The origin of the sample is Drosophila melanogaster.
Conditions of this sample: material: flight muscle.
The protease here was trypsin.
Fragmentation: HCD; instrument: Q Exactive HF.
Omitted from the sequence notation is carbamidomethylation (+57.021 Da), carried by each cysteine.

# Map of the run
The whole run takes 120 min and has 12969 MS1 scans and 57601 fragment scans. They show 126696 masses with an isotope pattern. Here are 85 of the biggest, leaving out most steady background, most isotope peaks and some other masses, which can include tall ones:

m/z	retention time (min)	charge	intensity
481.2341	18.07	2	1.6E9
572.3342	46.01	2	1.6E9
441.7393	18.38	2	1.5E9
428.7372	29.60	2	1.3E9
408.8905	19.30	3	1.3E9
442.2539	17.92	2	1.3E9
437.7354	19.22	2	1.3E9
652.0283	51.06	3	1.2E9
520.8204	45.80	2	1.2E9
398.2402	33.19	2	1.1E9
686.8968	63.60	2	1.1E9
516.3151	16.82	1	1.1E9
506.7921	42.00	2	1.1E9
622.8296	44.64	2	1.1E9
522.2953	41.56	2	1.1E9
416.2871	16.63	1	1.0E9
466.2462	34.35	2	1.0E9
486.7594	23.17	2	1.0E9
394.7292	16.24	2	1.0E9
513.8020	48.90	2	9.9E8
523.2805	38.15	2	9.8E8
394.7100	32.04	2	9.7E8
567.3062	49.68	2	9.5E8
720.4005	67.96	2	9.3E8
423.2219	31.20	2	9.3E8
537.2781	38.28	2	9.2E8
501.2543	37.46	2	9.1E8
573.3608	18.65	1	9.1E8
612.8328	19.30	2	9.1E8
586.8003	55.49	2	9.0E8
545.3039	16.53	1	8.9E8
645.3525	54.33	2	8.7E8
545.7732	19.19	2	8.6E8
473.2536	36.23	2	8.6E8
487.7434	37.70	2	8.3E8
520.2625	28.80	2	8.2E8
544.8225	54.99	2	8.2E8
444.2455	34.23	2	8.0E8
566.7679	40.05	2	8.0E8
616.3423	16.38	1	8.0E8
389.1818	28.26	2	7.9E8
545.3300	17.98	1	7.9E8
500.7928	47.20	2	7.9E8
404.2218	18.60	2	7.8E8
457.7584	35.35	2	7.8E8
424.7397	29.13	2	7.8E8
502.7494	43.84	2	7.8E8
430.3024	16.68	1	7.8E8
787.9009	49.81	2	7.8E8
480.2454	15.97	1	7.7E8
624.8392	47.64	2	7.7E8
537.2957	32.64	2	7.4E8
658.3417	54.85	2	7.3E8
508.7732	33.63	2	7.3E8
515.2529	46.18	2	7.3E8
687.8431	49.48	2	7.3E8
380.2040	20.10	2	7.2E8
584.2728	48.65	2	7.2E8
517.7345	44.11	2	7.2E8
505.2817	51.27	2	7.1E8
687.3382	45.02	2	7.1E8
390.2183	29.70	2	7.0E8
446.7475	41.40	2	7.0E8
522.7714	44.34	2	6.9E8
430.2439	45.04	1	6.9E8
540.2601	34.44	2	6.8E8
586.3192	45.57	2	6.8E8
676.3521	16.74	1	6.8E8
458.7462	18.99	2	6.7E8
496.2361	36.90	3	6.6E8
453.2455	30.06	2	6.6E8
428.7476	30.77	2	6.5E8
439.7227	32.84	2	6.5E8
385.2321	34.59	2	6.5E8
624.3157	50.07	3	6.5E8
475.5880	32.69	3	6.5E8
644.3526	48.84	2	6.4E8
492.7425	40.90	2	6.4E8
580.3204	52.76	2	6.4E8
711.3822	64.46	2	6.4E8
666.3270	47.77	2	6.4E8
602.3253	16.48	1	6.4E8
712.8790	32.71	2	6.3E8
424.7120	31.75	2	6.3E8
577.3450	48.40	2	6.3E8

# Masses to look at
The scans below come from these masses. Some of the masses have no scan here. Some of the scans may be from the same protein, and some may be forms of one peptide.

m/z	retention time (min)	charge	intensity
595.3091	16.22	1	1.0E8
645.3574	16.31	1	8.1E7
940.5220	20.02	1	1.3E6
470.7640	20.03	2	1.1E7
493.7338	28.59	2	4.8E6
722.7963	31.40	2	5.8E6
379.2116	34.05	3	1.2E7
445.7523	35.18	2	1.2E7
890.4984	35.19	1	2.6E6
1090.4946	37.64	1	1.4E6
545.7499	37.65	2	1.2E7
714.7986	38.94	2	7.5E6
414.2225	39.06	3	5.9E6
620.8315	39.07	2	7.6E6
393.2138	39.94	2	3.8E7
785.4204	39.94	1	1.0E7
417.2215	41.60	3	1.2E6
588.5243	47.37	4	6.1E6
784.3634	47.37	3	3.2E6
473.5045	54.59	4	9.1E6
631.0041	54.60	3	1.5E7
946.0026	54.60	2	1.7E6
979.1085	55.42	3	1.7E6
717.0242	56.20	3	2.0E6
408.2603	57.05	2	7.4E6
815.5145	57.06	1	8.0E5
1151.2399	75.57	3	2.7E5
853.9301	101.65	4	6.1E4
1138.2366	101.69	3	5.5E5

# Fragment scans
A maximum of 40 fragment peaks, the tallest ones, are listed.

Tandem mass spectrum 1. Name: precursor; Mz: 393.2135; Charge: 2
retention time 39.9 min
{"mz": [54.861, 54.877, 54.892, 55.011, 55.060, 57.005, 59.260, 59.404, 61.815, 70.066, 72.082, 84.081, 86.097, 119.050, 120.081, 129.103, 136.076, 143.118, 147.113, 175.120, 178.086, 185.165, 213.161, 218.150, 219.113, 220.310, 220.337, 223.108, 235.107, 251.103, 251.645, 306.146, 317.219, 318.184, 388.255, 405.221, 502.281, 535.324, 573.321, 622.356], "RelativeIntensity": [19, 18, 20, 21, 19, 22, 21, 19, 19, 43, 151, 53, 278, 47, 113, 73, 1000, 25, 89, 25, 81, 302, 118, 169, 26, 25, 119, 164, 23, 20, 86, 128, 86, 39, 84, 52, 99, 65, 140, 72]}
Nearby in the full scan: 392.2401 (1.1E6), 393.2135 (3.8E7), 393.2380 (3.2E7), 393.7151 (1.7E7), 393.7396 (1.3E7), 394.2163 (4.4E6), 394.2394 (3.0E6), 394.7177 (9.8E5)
Possible peptides:
#1 YSFAVAK	confident
From: Bent, isoform I (bt, L0MN91)
Explained peaks:
- imm(Y), 136.076
- y2+, 218.150
- a2+, 223.108
- imm(V), 72.082
- internal-SFA, 306.146
- imm(F), 120.081
- y1+, 147.113
- y3+, 317.219
- y4+, 388.255
- y1-H2O+, 129.103
- y6+, 622.356
- y5+, 535.324
- imm(K-NH3), 84.081
- internal-FAV, 318.184
- internal-FA, 219.113
- internal-SF, 235.107
- b2+, 251.103

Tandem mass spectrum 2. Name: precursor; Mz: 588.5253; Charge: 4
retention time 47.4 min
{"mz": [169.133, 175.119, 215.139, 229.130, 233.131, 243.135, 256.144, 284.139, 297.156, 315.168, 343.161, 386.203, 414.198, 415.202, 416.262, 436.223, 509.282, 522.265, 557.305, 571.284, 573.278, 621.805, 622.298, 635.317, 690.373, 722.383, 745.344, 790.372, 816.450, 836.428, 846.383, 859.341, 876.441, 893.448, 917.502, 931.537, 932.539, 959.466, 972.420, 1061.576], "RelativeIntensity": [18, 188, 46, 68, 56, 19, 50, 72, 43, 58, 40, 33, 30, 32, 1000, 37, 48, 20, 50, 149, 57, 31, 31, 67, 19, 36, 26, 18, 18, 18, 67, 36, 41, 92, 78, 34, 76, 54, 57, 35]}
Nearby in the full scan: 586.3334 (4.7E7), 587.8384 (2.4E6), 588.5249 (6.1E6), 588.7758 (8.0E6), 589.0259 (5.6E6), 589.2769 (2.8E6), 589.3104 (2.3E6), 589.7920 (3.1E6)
Possible peptides:
#1 M[Oxidation]TAHECLLHPWLTGDHSAMK	probable
From: Bent, isoform I (bt, L0MN91)
Explained peaks:
- y8+, 846.383
- b8+, 972.420
- y5+, 573.278
- y9+, 959.466
- y4+, 436.223
- b7+, 859.341
- y11++, 621.805
- y7+, 745.344

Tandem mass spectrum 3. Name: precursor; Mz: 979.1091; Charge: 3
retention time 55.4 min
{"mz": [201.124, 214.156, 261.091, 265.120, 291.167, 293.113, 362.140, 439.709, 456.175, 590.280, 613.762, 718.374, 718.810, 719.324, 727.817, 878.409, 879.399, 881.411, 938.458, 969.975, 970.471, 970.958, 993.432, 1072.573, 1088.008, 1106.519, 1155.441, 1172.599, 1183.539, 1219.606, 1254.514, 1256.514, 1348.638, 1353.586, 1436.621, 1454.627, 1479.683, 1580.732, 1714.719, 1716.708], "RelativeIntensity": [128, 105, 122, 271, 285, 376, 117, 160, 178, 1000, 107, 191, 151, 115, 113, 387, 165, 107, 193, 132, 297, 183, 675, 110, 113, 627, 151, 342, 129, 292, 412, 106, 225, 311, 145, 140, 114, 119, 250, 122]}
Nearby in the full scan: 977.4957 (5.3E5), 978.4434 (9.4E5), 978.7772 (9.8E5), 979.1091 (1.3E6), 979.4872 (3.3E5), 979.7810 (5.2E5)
Possible peptides:
#1 YEYAMTHSDGVVTMEIIDCKPSDSGK picked at isotope +2	confident
From: Bent, isoform I (bt, L0MN91)
Explained peaks:
- y6+, 590.280
- y9+, 993.432
- y10+, 1106.519
- b11+, 1254.514
- y8+, 878.409
- b2+, 293.113
- b12+, 1353.586
- y11+, 1219.606
- y3+, 291.167
- a2+, 265.120
- b15+, 1714.719
- y12+, 1348.638
- y7+, 718.374
- b3+, 456.175
- y8++, 439.709
- b13-H2O++, 718.810
- b10+, 1155.441
- b13-H2O+, 1436.621
- b13+, 1454.627
- internal-VT, 201.124
- internal-ME, 261.091
- y14+, 1580.732
- internal-TME, 362.140
- y13+, 1479.683
- y20++, 1088.008
- b13++, 727.817

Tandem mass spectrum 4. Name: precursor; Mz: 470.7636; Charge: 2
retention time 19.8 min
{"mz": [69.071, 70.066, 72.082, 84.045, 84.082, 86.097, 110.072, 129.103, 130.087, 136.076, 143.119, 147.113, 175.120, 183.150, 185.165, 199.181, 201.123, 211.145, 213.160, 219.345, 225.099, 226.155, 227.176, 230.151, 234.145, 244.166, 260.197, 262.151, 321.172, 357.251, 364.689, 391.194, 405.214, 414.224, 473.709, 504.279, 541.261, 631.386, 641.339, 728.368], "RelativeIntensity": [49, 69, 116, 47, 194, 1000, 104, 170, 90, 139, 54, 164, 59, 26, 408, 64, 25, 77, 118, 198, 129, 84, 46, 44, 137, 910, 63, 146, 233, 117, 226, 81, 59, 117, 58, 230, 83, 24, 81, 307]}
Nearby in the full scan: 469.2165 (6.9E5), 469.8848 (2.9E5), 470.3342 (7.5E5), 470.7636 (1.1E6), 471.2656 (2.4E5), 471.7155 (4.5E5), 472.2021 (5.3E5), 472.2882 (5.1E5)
Possible peptides:
#1 IVSHLESR	confident
From: Bent, isoform I (bt, L0MN91)
Explained peaks:
- imm(L/I), 86.097
- a2+, 185.165
- y6+, 728.368
- y5++, 321.172
- y4+, 504.279
- y6++, 364.689
- y2+, 262.151
- internal-SH, 225.099
- b2+, 213.160
- y7++, 414.224
- imm(V), 72.082
- imm(H), 110.072
- y5+, 641.339
- y3+, 391.194
- y7-H2O++, 405.214
- y1+, 175.120
- imm(E-H2O), 84.045

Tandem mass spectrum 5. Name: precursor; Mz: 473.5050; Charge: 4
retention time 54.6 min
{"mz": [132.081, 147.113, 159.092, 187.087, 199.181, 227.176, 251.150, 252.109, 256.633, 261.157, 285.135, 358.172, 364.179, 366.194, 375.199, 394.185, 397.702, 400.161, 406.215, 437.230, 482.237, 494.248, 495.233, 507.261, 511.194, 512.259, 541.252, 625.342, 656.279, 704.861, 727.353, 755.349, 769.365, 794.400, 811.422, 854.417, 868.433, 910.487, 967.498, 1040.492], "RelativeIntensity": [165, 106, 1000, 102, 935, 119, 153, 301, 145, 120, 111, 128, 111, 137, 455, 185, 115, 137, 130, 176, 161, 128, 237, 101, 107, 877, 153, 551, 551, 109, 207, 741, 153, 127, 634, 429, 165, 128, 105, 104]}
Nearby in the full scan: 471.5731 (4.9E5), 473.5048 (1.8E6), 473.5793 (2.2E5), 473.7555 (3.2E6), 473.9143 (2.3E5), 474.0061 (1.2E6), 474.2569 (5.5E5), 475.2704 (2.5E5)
Possible peptides:
#1 IIGAQHFDVVWLHNNK	confident
From: Bent, isoform I (bt, L0MN91)
Explained peaks:
- imm(W), 159.092
- a2+, 199.181
- y4+, 512.259
- y6+, 811.422
- y5+, 625.342
- y3+, 375.199
- internal-HN, 252.109
- y4-NH3+, 495.233
- internal-GAQH, 394.185
- internal-WLH, 437.230
- internal-LH, 251.150
- y4++, 256.633
- internal-HFD, 400.161
- y6++, 406.215
- y3-NH3+, 358.172
- y7+, 910.487
- y4-H2O+, 494.248
- y6-NH3+, 794.400
- y2+, 261.157
- b2+, 227.176
- y6-NH3++, 397.702
- internal-HF, 285.135
- y11++, 704.861
- y1+, 147.113

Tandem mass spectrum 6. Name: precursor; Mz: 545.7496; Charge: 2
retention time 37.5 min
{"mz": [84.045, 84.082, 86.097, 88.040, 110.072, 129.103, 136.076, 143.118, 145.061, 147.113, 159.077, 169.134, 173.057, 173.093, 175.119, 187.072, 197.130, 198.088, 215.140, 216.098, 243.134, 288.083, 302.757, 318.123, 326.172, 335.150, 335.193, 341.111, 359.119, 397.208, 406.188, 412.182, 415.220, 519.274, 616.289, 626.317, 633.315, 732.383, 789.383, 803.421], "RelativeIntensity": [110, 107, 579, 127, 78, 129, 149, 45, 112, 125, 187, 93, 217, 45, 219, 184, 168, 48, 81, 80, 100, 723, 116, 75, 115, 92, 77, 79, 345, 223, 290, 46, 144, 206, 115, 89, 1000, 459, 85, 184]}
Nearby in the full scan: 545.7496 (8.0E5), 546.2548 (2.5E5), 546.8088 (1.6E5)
Possible peptides:
#1 DGDAVNLACR	confident
From: Bent, isoform I (bt, L0MN91)
Explained peaks:
- y5+, 633.315
- b3+, 288.083
- imm(L/I), 86.097
- y6+, 732.383
- b4+, 359.119
- y3+, 406.188
- y1+, 175.119
- b2+, 173.057
- y4+, 519.274
- internal-DA-CO, 159.077
- y7+, 803.421
- internal-DA, 187.072
- a1+, 88.040
- y5-NH3+, 616.289
- a2+, 145.061
- y2+, 335.150
- b4-H2O+, 341.111
- y2-NH3+, 318.123

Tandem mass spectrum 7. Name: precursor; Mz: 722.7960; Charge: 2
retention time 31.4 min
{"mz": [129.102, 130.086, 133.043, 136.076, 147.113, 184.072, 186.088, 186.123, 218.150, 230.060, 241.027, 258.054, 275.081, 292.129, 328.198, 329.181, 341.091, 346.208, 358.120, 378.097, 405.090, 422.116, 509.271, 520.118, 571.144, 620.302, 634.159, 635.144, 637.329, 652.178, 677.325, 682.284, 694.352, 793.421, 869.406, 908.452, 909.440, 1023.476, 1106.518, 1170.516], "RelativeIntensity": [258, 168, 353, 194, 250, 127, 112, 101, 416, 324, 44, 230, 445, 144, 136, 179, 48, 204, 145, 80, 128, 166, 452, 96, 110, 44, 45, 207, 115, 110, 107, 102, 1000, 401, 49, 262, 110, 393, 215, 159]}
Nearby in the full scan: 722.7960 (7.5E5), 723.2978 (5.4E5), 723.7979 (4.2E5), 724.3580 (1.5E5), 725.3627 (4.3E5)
Possible peptides:
#1 CNM[Oxidation]DDVGQYQAK	confident
From: Bent, isoform I (bt, L0MN91)
Explained peaks:
- y6+, 694.352
- y4+, 509.271
- b2+, 275.081
- y2+, 218.150
- y7+, 793.421
- y9+, 1023.476
- a1+, 133.043
- y8+, 908.452
- y1-H2O+, 129.102
- y1+, 147.113
- b2-NH3+, 258.054
- y10-CH4SO+, 1106.518
- b5-NH3+, 635.144
- y3+, 346.208
- imm(Y), 136.076
- y3-NH3+, 329.181
- y1-NH3+, 130.086
- b3+, 422.116
- y10+, 1170.516
- b3-CH4SO+, 358.120
- internal-QY, 292.129
- y3-H2O+, 328.198
- b3-NH3+, 405.090
- y5+, 637.329
- internal-GQ, 186.088
- b5+, 652.178
- y6-NH3+, 677.325
- b4-NH3+, 520.118
- internal-M[Oxidation]DD, 378.097
- b5-H2O+, 634.159
- y5-NH3+, 620.302

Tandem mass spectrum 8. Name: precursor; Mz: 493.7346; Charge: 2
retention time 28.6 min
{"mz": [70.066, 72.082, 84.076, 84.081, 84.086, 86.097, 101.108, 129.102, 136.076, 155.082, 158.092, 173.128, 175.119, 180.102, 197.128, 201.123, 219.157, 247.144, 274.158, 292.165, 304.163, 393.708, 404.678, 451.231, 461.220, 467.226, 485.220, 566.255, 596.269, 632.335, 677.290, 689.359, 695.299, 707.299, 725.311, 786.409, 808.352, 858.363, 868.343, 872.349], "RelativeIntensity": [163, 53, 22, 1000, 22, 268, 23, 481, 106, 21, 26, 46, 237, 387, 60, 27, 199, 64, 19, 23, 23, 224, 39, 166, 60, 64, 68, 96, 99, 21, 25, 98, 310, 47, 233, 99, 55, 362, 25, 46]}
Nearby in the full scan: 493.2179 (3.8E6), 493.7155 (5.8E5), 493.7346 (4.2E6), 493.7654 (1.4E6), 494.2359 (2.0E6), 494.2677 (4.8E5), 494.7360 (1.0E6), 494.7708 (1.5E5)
Possible peptides:
#1 KYEDFER	confident
From: Bent, isoform I (bt, L0MN91)
Explained peaks:
- imm(K-NH3), 84.081
- y6+, 858.363
- y5+, 695.299
- y1+, 175.119
- y3+, 451.231
- imm(Y), 136.076
- y4+, 566.255
- parent-NH3++, 485.220
- y1-NH3+, 158.092
- y5-H2O+, 677.290
- a1+, 101.108
- b2+, 292.165
- y2+, 304.163
- b2-H2O+, 274.158
Looks chimeric with: LM[Oxidation]EEYER, charge 2, m/z 493.22; its peaks: y3+ 467.226, y4+ 596.269, y5+ 725.311, y6+ 872.349

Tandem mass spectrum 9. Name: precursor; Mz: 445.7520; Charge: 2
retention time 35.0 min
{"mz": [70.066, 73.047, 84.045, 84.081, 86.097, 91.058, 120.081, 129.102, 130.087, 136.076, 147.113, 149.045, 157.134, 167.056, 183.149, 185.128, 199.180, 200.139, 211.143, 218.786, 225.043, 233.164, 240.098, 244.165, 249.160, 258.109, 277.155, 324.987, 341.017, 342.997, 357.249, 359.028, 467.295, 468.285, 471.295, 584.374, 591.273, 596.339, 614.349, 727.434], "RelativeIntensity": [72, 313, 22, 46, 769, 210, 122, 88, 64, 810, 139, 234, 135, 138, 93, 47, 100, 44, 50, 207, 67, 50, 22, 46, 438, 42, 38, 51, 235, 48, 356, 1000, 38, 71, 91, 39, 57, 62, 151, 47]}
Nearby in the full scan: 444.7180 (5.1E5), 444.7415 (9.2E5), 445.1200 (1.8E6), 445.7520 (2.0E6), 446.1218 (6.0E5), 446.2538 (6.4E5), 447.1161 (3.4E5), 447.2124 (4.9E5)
Possible peptides:
#1 YIEQPIK	probable
From: Bent, isoform I (bt, L0MN91)
Explained peaks:
- imm(Y), 136.076
- imm(L/I), 86.097
- a2+, 249.160
- y3+, 357.249
- y5+, 614.349
- y1+, 147.113
- internal-PI-CO, 183.149
- y1-H2O+, 129.102
- imm(P), 70.066
- y4-NH3+, 468.285
- y1-NH3+, 130.087
- y5-H2O+, 596.339
- internal-PI, 211.143
- y6+, 727.434
- imm(K-NH3), 84.081
- internal-EQ, 258.109
- b2+, 277.155
- y4-H2O+, 467.295
- imm(E-H2O), 84.045
- internal-EQ-H2O, 240.098

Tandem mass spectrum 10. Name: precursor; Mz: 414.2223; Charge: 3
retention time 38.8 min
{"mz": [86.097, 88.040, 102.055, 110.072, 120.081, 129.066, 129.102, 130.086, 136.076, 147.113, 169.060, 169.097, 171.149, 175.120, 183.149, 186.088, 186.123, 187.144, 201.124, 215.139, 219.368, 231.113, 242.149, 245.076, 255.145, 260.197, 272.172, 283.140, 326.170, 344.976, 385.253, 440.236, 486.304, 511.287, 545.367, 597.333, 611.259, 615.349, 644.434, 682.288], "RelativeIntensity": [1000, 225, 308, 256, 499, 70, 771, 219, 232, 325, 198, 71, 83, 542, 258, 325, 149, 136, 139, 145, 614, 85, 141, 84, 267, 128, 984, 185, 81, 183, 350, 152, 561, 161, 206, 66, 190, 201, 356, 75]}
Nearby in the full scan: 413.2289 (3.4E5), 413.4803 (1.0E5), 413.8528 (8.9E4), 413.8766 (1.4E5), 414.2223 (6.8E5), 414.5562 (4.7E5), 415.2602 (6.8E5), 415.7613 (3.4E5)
Possible peptides:
#1 DGKPIDETLPR	confident
From: Bent, isoform I (bt, L0MN91)
Explained peaks:
- imm(L/I), 86.097
- y2+, 272.172
- y4+, 486.304
- y1+, 175.120
- y3+, 385.253
- imm(E), 102.055
- y2-NH3+, 255.145
- a1+, 88.040
- y5+, 615.349
- b3-H2O+, 283.140
- b5+, 511.287
- internal-GK, 186.123
- internal-TL, 215.139
- internal-TL-CO, 187.144
- internal-DE, 245.076
- internal-PID, 326.170
- y5-H2O+, 597.333

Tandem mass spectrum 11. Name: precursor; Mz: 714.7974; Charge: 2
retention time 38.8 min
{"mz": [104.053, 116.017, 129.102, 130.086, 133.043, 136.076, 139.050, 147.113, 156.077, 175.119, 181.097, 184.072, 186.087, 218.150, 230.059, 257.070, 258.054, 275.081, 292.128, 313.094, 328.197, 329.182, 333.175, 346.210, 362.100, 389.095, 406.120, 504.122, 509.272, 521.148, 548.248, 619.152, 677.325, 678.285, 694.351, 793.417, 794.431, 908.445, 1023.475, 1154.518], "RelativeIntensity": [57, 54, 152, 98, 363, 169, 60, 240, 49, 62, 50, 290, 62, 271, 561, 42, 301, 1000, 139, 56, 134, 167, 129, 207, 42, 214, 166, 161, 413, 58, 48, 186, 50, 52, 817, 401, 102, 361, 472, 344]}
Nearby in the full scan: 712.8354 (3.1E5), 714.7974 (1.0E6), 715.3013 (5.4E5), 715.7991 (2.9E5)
Compared with scan 7, the neutral mass is about 16.00 Da lighter. Recurring here: that scan's y1+, y2+, y3+, y4+, y6+, y7+, y8+ and y9+. Shifted by that mass: that scan's b3+ to 406.120, y10+ to 1154.518.
Possible peptides:
#1 CNMDDVGQYQAK	confident
From: Bent, isoform I (bt, L0MN91)
Explained peaks:
- b2+, 275.081
- y6+, 694.351
- y9+, 1023.475
- y4+, 509.272
- y7+, 793.417
- a1+, 133.043
- y8+, 908.445
- y10+, 1154.518
- b2-NH3+, 258.054
- y2+, 218.150
- y1+, 147.113
- b3-NH3+, 389.095
- y3+, 346.210
- b5-NH3+, 619.152
- imm(Y), 136.076
- y3-NH3+, 329.182
- b3+, 406.120
- b4-NH3+, 504.122
- y1-H2O+, 129.102
- internal-QY, 292.128
- y3-H2O+, 328.197
- y1-NH3+, 130.086
- internal-GQ, 186.087
- b4+, 521.148
- imm(M), 104.053
- y6-NH3+, 677.325
- b2-H2O+, 257.070
- internal-MDD, 362.100

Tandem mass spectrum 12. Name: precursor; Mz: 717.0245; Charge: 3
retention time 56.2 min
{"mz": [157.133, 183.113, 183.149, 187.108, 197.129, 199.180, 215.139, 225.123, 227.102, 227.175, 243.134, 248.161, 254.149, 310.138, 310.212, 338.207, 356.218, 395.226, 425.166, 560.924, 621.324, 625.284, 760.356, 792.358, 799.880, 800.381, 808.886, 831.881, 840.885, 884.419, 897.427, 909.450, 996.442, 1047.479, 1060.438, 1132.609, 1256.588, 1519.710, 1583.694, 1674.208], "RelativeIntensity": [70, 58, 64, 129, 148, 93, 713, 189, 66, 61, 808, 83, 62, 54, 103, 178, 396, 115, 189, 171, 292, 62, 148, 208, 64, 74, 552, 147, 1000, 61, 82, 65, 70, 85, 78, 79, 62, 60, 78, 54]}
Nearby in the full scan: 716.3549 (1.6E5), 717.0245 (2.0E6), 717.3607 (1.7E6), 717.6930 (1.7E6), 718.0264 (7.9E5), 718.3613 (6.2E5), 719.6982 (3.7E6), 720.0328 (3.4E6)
Possible peptides:
#1 ELILPPDDSLM[Oxidation]CKPEFTK	confident
From: Bent, isoform I (bt, L0MN91)
Explained peaks:
- y14++, 840.885
- b2+, 243.134
- a2+, 215.139
- y14-CH4SO++, 808.886
- b3+, 356.218
- y5+, 621.324
- y13++, 792.358
- b2-H2O+, 225.123
- internal-PPDD, 425.166
- b3-H2O+, 338.207
- y13-CH4SO++, 760.356
- y14-H2O++, 831.881
- y3+, 395.226
- internal-LI-CO, 199.180
- y2+, 248.161
- y15++, 897.427
- y13+, 1583.694
- internal-PE, 227.102
- y7+, 909.450
- internal-PPDDSL, 625.284
- internal-LI, 227.175
- y13-CH4SO+, 1519.710
- internal-PPD, 310.138

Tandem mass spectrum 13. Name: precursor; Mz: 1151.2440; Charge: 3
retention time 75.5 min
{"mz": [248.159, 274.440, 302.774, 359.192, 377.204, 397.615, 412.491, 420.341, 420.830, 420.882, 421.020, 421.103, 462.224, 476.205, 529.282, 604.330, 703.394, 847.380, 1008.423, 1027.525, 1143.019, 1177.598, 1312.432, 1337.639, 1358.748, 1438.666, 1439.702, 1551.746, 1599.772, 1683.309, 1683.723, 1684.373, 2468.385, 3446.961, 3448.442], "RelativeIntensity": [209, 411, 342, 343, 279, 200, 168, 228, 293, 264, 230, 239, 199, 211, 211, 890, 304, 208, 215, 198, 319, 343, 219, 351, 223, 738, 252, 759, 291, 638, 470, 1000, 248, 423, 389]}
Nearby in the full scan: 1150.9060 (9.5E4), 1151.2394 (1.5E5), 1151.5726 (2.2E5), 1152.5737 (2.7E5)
Possible peptides:
#1 NGIATLTINEVFPEDEGVITCTATNSVGAVETK picked at isotope +1	probable
From: Bent, isoform I (bt, L0MN91)
Explained peaks:
- y6+, 604.330
- y15+, 1551.746
- y14+, 1438.666
- y13+, 1337.639
- y3-H2O+, 359.192
- y12+, 1177.598
- y7+, 703.394
- y3+, 377.204
- y2+, 248.159
- b10+, 1027.525

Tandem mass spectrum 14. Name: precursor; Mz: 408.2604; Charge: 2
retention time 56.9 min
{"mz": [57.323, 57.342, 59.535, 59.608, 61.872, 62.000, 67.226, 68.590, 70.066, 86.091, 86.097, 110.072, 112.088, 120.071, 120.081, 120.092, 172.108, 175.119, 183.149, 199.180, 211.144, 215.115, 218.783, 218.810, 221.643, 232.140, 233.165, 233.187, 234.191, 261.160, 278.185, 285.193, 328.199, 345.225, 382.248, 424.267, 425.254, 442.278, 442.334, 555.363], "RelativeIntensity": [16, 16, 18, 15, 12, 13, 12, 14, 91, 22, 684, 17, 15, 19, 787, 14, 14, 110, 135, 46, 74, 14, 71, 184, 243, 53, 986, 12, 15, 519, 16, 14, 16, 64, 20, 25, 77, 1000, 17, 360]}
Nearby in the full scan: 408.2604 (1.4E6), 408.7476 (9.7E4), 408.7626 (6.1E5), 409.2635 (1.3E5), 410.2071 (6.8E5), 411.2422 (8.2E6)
Possible peptides:
#1 FLLPIGR	confident
From: Bent, isoform I (bt, L0MN91)
Explained peaks:
- y4+, 442.278
- a2+, 233.165
- imm(F), 120.081
- imm(L/I), 86.097
- b2+, 261.160
- y5+, 555.363
- y4++, 221.643
- internal-LP-CO, 183.149
- y1+, 175.119
- imm(P), 70.066
- y4-NH3+, 425.254
- internal-LP, 211.144
- y3+, 345.225
- y2+, 232.140
- y4-H2O+, 424.267
- y3-NH3+, 328.199
- y5++, 278.185
- imm(R-NH3), 112.088
- y2-NH3+, 215.115

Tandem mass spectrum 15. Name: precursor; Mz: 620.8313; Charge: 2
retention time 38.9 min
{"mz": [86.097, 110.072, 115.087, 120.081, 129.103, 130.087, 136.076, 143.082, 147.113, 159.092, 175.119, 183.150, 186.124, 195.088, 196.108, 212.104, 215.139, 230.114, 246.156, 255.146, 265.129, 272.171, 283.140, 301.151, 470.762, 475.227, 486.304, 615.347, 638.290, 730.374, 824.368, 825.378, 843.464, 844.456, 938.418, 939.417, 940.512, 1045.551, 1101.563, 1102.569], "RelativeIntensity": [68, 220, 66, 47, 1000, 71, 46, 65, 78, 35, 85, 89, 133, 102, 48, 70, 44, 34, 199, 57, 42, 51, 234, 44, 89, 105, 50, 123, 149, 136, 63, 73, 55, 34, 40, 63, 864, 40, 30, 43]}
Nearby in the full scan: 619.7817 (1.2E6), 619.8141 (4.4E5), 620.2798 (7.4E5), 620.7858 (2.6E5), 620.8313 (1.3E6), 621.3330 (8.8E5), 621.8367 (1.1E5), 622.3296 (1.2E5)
Same neutral mass as scan 10, at another charge and at about the same time. Recurring here: that scan's y1+, y2+, y4+ and y5+.
Possible peptides:
#1 DGKPIDETLPR	confident
From: Bent, isoform I (bt, L0MN91)
Explained peaks:
- y8+, 940.512
- b3-H2O+, 283.140
- y6+, 730.374
- y5+, 615.347
- y8++, 470.762
- y1+, 175.119
- imm(L/I), 86.097
- y2-NH3+, 255.146
- y7+, 843.464
- y2+, 272.171
- y4+, 486.304
- b3+, 301.151
Looks chimeric with: AASANWYGGDAR, charge 2, m/z 619.78; its peaks: b2+ 143.082, b3+ 230.114, y2+ 246.156, y5+ 475.227, y6+ 638.290, y7+ 824.368, y8+ 938.418

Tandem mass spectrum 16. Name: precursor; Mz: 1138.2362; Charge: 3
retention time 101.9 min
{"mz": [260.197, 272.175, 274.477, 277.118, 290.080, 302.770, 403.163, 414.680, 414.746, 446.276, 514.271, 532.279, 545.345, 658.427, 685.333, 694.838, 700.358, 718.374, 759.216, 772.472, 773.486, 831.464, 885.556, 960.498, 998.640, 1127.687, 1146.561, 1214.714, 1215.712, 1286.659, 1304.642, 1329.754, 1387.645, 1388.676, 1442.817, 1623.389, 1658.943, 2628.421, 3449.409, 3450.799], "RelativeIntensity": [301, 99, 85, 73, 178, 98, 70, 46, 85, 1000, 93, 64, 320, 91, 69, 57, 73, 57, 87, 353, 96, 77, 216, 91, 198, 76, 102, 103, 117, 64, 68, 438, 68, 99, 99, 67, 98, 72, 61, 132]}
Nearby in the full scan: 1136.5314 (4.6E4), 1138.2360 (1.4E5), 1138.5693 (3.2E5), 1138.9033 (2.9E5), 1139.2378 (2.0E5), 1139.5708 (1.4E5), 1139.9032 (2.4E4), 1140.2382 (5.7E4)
Possible peptides:
#1 FPTSVSVLEGEGTTFECEIDSELLNLVWLK	confident
From: Bent, isoform I (bt, L0MN91)
Explained peaks:
- y3+, 446.276
- y11+, 1329.754
- y6+, 772.472
- y4+, 545.345
- y2+, 260.197
- y7+, 885.556
- y8+, 998.640
- internal-EC, 290.080
- y10+ isotope, 1215.712
- y10+, 1214.714
- b11+, 1146.561
- y12+, 1442.817
- y24-H2O++, 1388.676
- b5-H2O+, 514.271
- b9+, 960.498
- y5+, 658.427
- b8+, 831.464
- y9+, 1127.687
- b7-H2O+, 700.358
- internal-FE, 277.118
- internal-CEI, 403.163
- b13+, 1304.642
- b5+, 532.279
- b7+, 718.374

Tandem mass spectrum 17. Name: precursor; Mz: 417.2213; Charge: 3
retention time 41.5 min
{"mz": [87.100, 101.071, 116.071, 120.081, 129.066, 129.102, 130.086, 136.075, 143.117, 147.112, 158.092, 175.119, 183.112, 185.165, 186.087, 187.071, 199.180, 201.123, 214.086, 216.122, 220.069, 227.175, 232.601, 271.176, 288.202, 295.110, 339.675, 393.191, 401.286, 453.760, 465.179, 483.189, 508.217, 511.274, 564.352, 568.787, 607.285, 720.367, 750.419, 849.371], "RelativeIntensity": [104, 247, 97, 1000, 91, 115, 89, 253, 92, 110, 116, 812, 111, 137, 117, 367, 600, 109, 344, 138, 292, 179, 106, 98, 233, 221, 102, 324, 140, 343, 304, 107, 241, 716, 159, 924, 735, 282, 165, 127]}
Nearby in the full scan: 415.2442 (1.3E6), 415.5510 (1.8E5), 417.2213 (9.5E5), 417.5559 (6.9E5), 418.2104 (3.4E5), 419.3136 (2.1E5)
Possible peptides:
#1 LDDRGEYIIR	confident
From: Bent, isoform I (bt, L0MN91)
Explained peaks:
- y9++, 568.787
- y1+, 175.119
- y8++, 511.274
- y7++, 453.760
- imm(Y), 136.075
- y2+, 288.202
- y6+, 750.419
- y4+, 564.352
- y3+, 401.286
- b7+, 849.371
- y1-NH3+, 158.092
- a2+, 201.123
- y2-NH3+, 271.176

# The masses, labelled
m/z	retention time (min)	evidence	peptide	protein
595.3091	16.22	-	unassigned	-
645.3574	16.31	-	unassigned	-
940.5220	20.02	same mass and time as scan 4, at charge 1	IVSHLESR	Bent, isoform I (L0MN91)
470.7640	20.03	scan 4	IVSHLESR	Bent, isoform I (L0MN91)
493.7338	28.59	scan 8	KYEDFER	Bent, isoform I (L0MN91)
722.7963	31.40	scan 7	CNM[Oxidation]DDVGQYQAK	Bent, isoform I (L0MN91)
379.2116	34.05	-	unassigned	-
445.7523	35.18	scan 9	YIEQPIK	Bent, isoform I (L0MN91)
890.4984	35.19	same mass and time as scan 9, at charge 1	YIEQPIK	Bent, isoform I (L0MN91)
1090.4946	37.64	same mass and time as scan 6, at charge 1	DGDAVNLACR	Bent, isoform I (L0MN91)
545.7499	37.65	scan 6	DGDAVNLACR	Bent, isoform I (L0MN91)
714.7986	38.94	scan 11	CNMDDVGQYQAK	Bent, isoform I (L0MN91)
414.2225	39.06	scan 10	DGKPIDETLPR	Bent, isoform I (L0MN91)
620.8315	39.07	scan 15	DGKPIDETLPR	Bent, isoform I (L0MN91)
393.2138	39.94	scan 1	YSFAVAK	Bent, isoform I (L0MN91)
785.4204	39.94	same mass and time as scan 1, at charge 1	YSFAVAK	Bent, isoform I (L0MN91)
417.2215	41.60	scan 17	LDDRGEYIIR	Bent, isoform I (L0MN91)
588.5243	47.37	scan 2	M[Oxidation]TAHECLLHPWLTGDHSAMK	Bent, isoform I (L0MN91)
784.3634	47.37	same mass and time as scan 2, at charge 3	M[Oxidation]TAHECLLHPWLTGDHSAMK	Bent, isoform I (L0MN91)
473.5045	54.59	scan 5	IIGAQHFDVVWLHNNK	Bent, isoform I (L0MN91)
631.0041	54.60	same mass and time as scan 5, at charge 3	IIGAQHFDVVWLHNNK	Bent, isoform I (L0MN91)
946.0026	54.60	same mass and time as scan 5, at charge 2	IIGAQHFDVVWLHNNK	Bent, isoform I (L0MN91)
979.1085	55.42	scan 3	YEYAMTHSDGVVTMEIIDCKPSDSGK picked at isotope +2	Bent, isoform I (L0MN91)
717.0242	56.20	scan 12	ELILPPDDSLM[Oxidation]CKPEFTK	Bent, isoform I (L0MN91)
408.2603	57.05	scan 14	FLLPIGR	Bent, isoform I (L0MN91)
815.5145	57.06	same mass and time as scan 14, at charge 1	FLLPIGR	Bent, isoform I (L0MN91)
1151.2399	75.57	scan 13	NGIATLTINEVFPEDEGVITCTATNSVGAVETK picked at isotope +1	Bent, isoform I (L0MN91)
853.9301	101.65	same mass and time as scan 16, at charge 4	FPTSVSVLEGEGTTFECEIDSELLNLVWLK	Bent, isoform I (L0MN91)
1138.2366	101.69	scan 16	FPTSVSVLEGEGTTFECEIDSELLNLVWLK	Bent, isoform I (L0MN91)

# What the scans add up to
- Scans 1, 2, 3, 4, 5, 6, 7, 8, 9, 10, 11, 12, 13, 14, 15, 16 and 17: 15 peptides of Bent, isoform I (bt, L0MN91). These scans cover residues 8166-8185, 8203-8216, 8309-8318, 8413-8438, 8482-8488, 8552-8569, 8617-8649, 8675-8682, 8686-8711, 8777-8817 and 8827-8845 of its 8866 residues.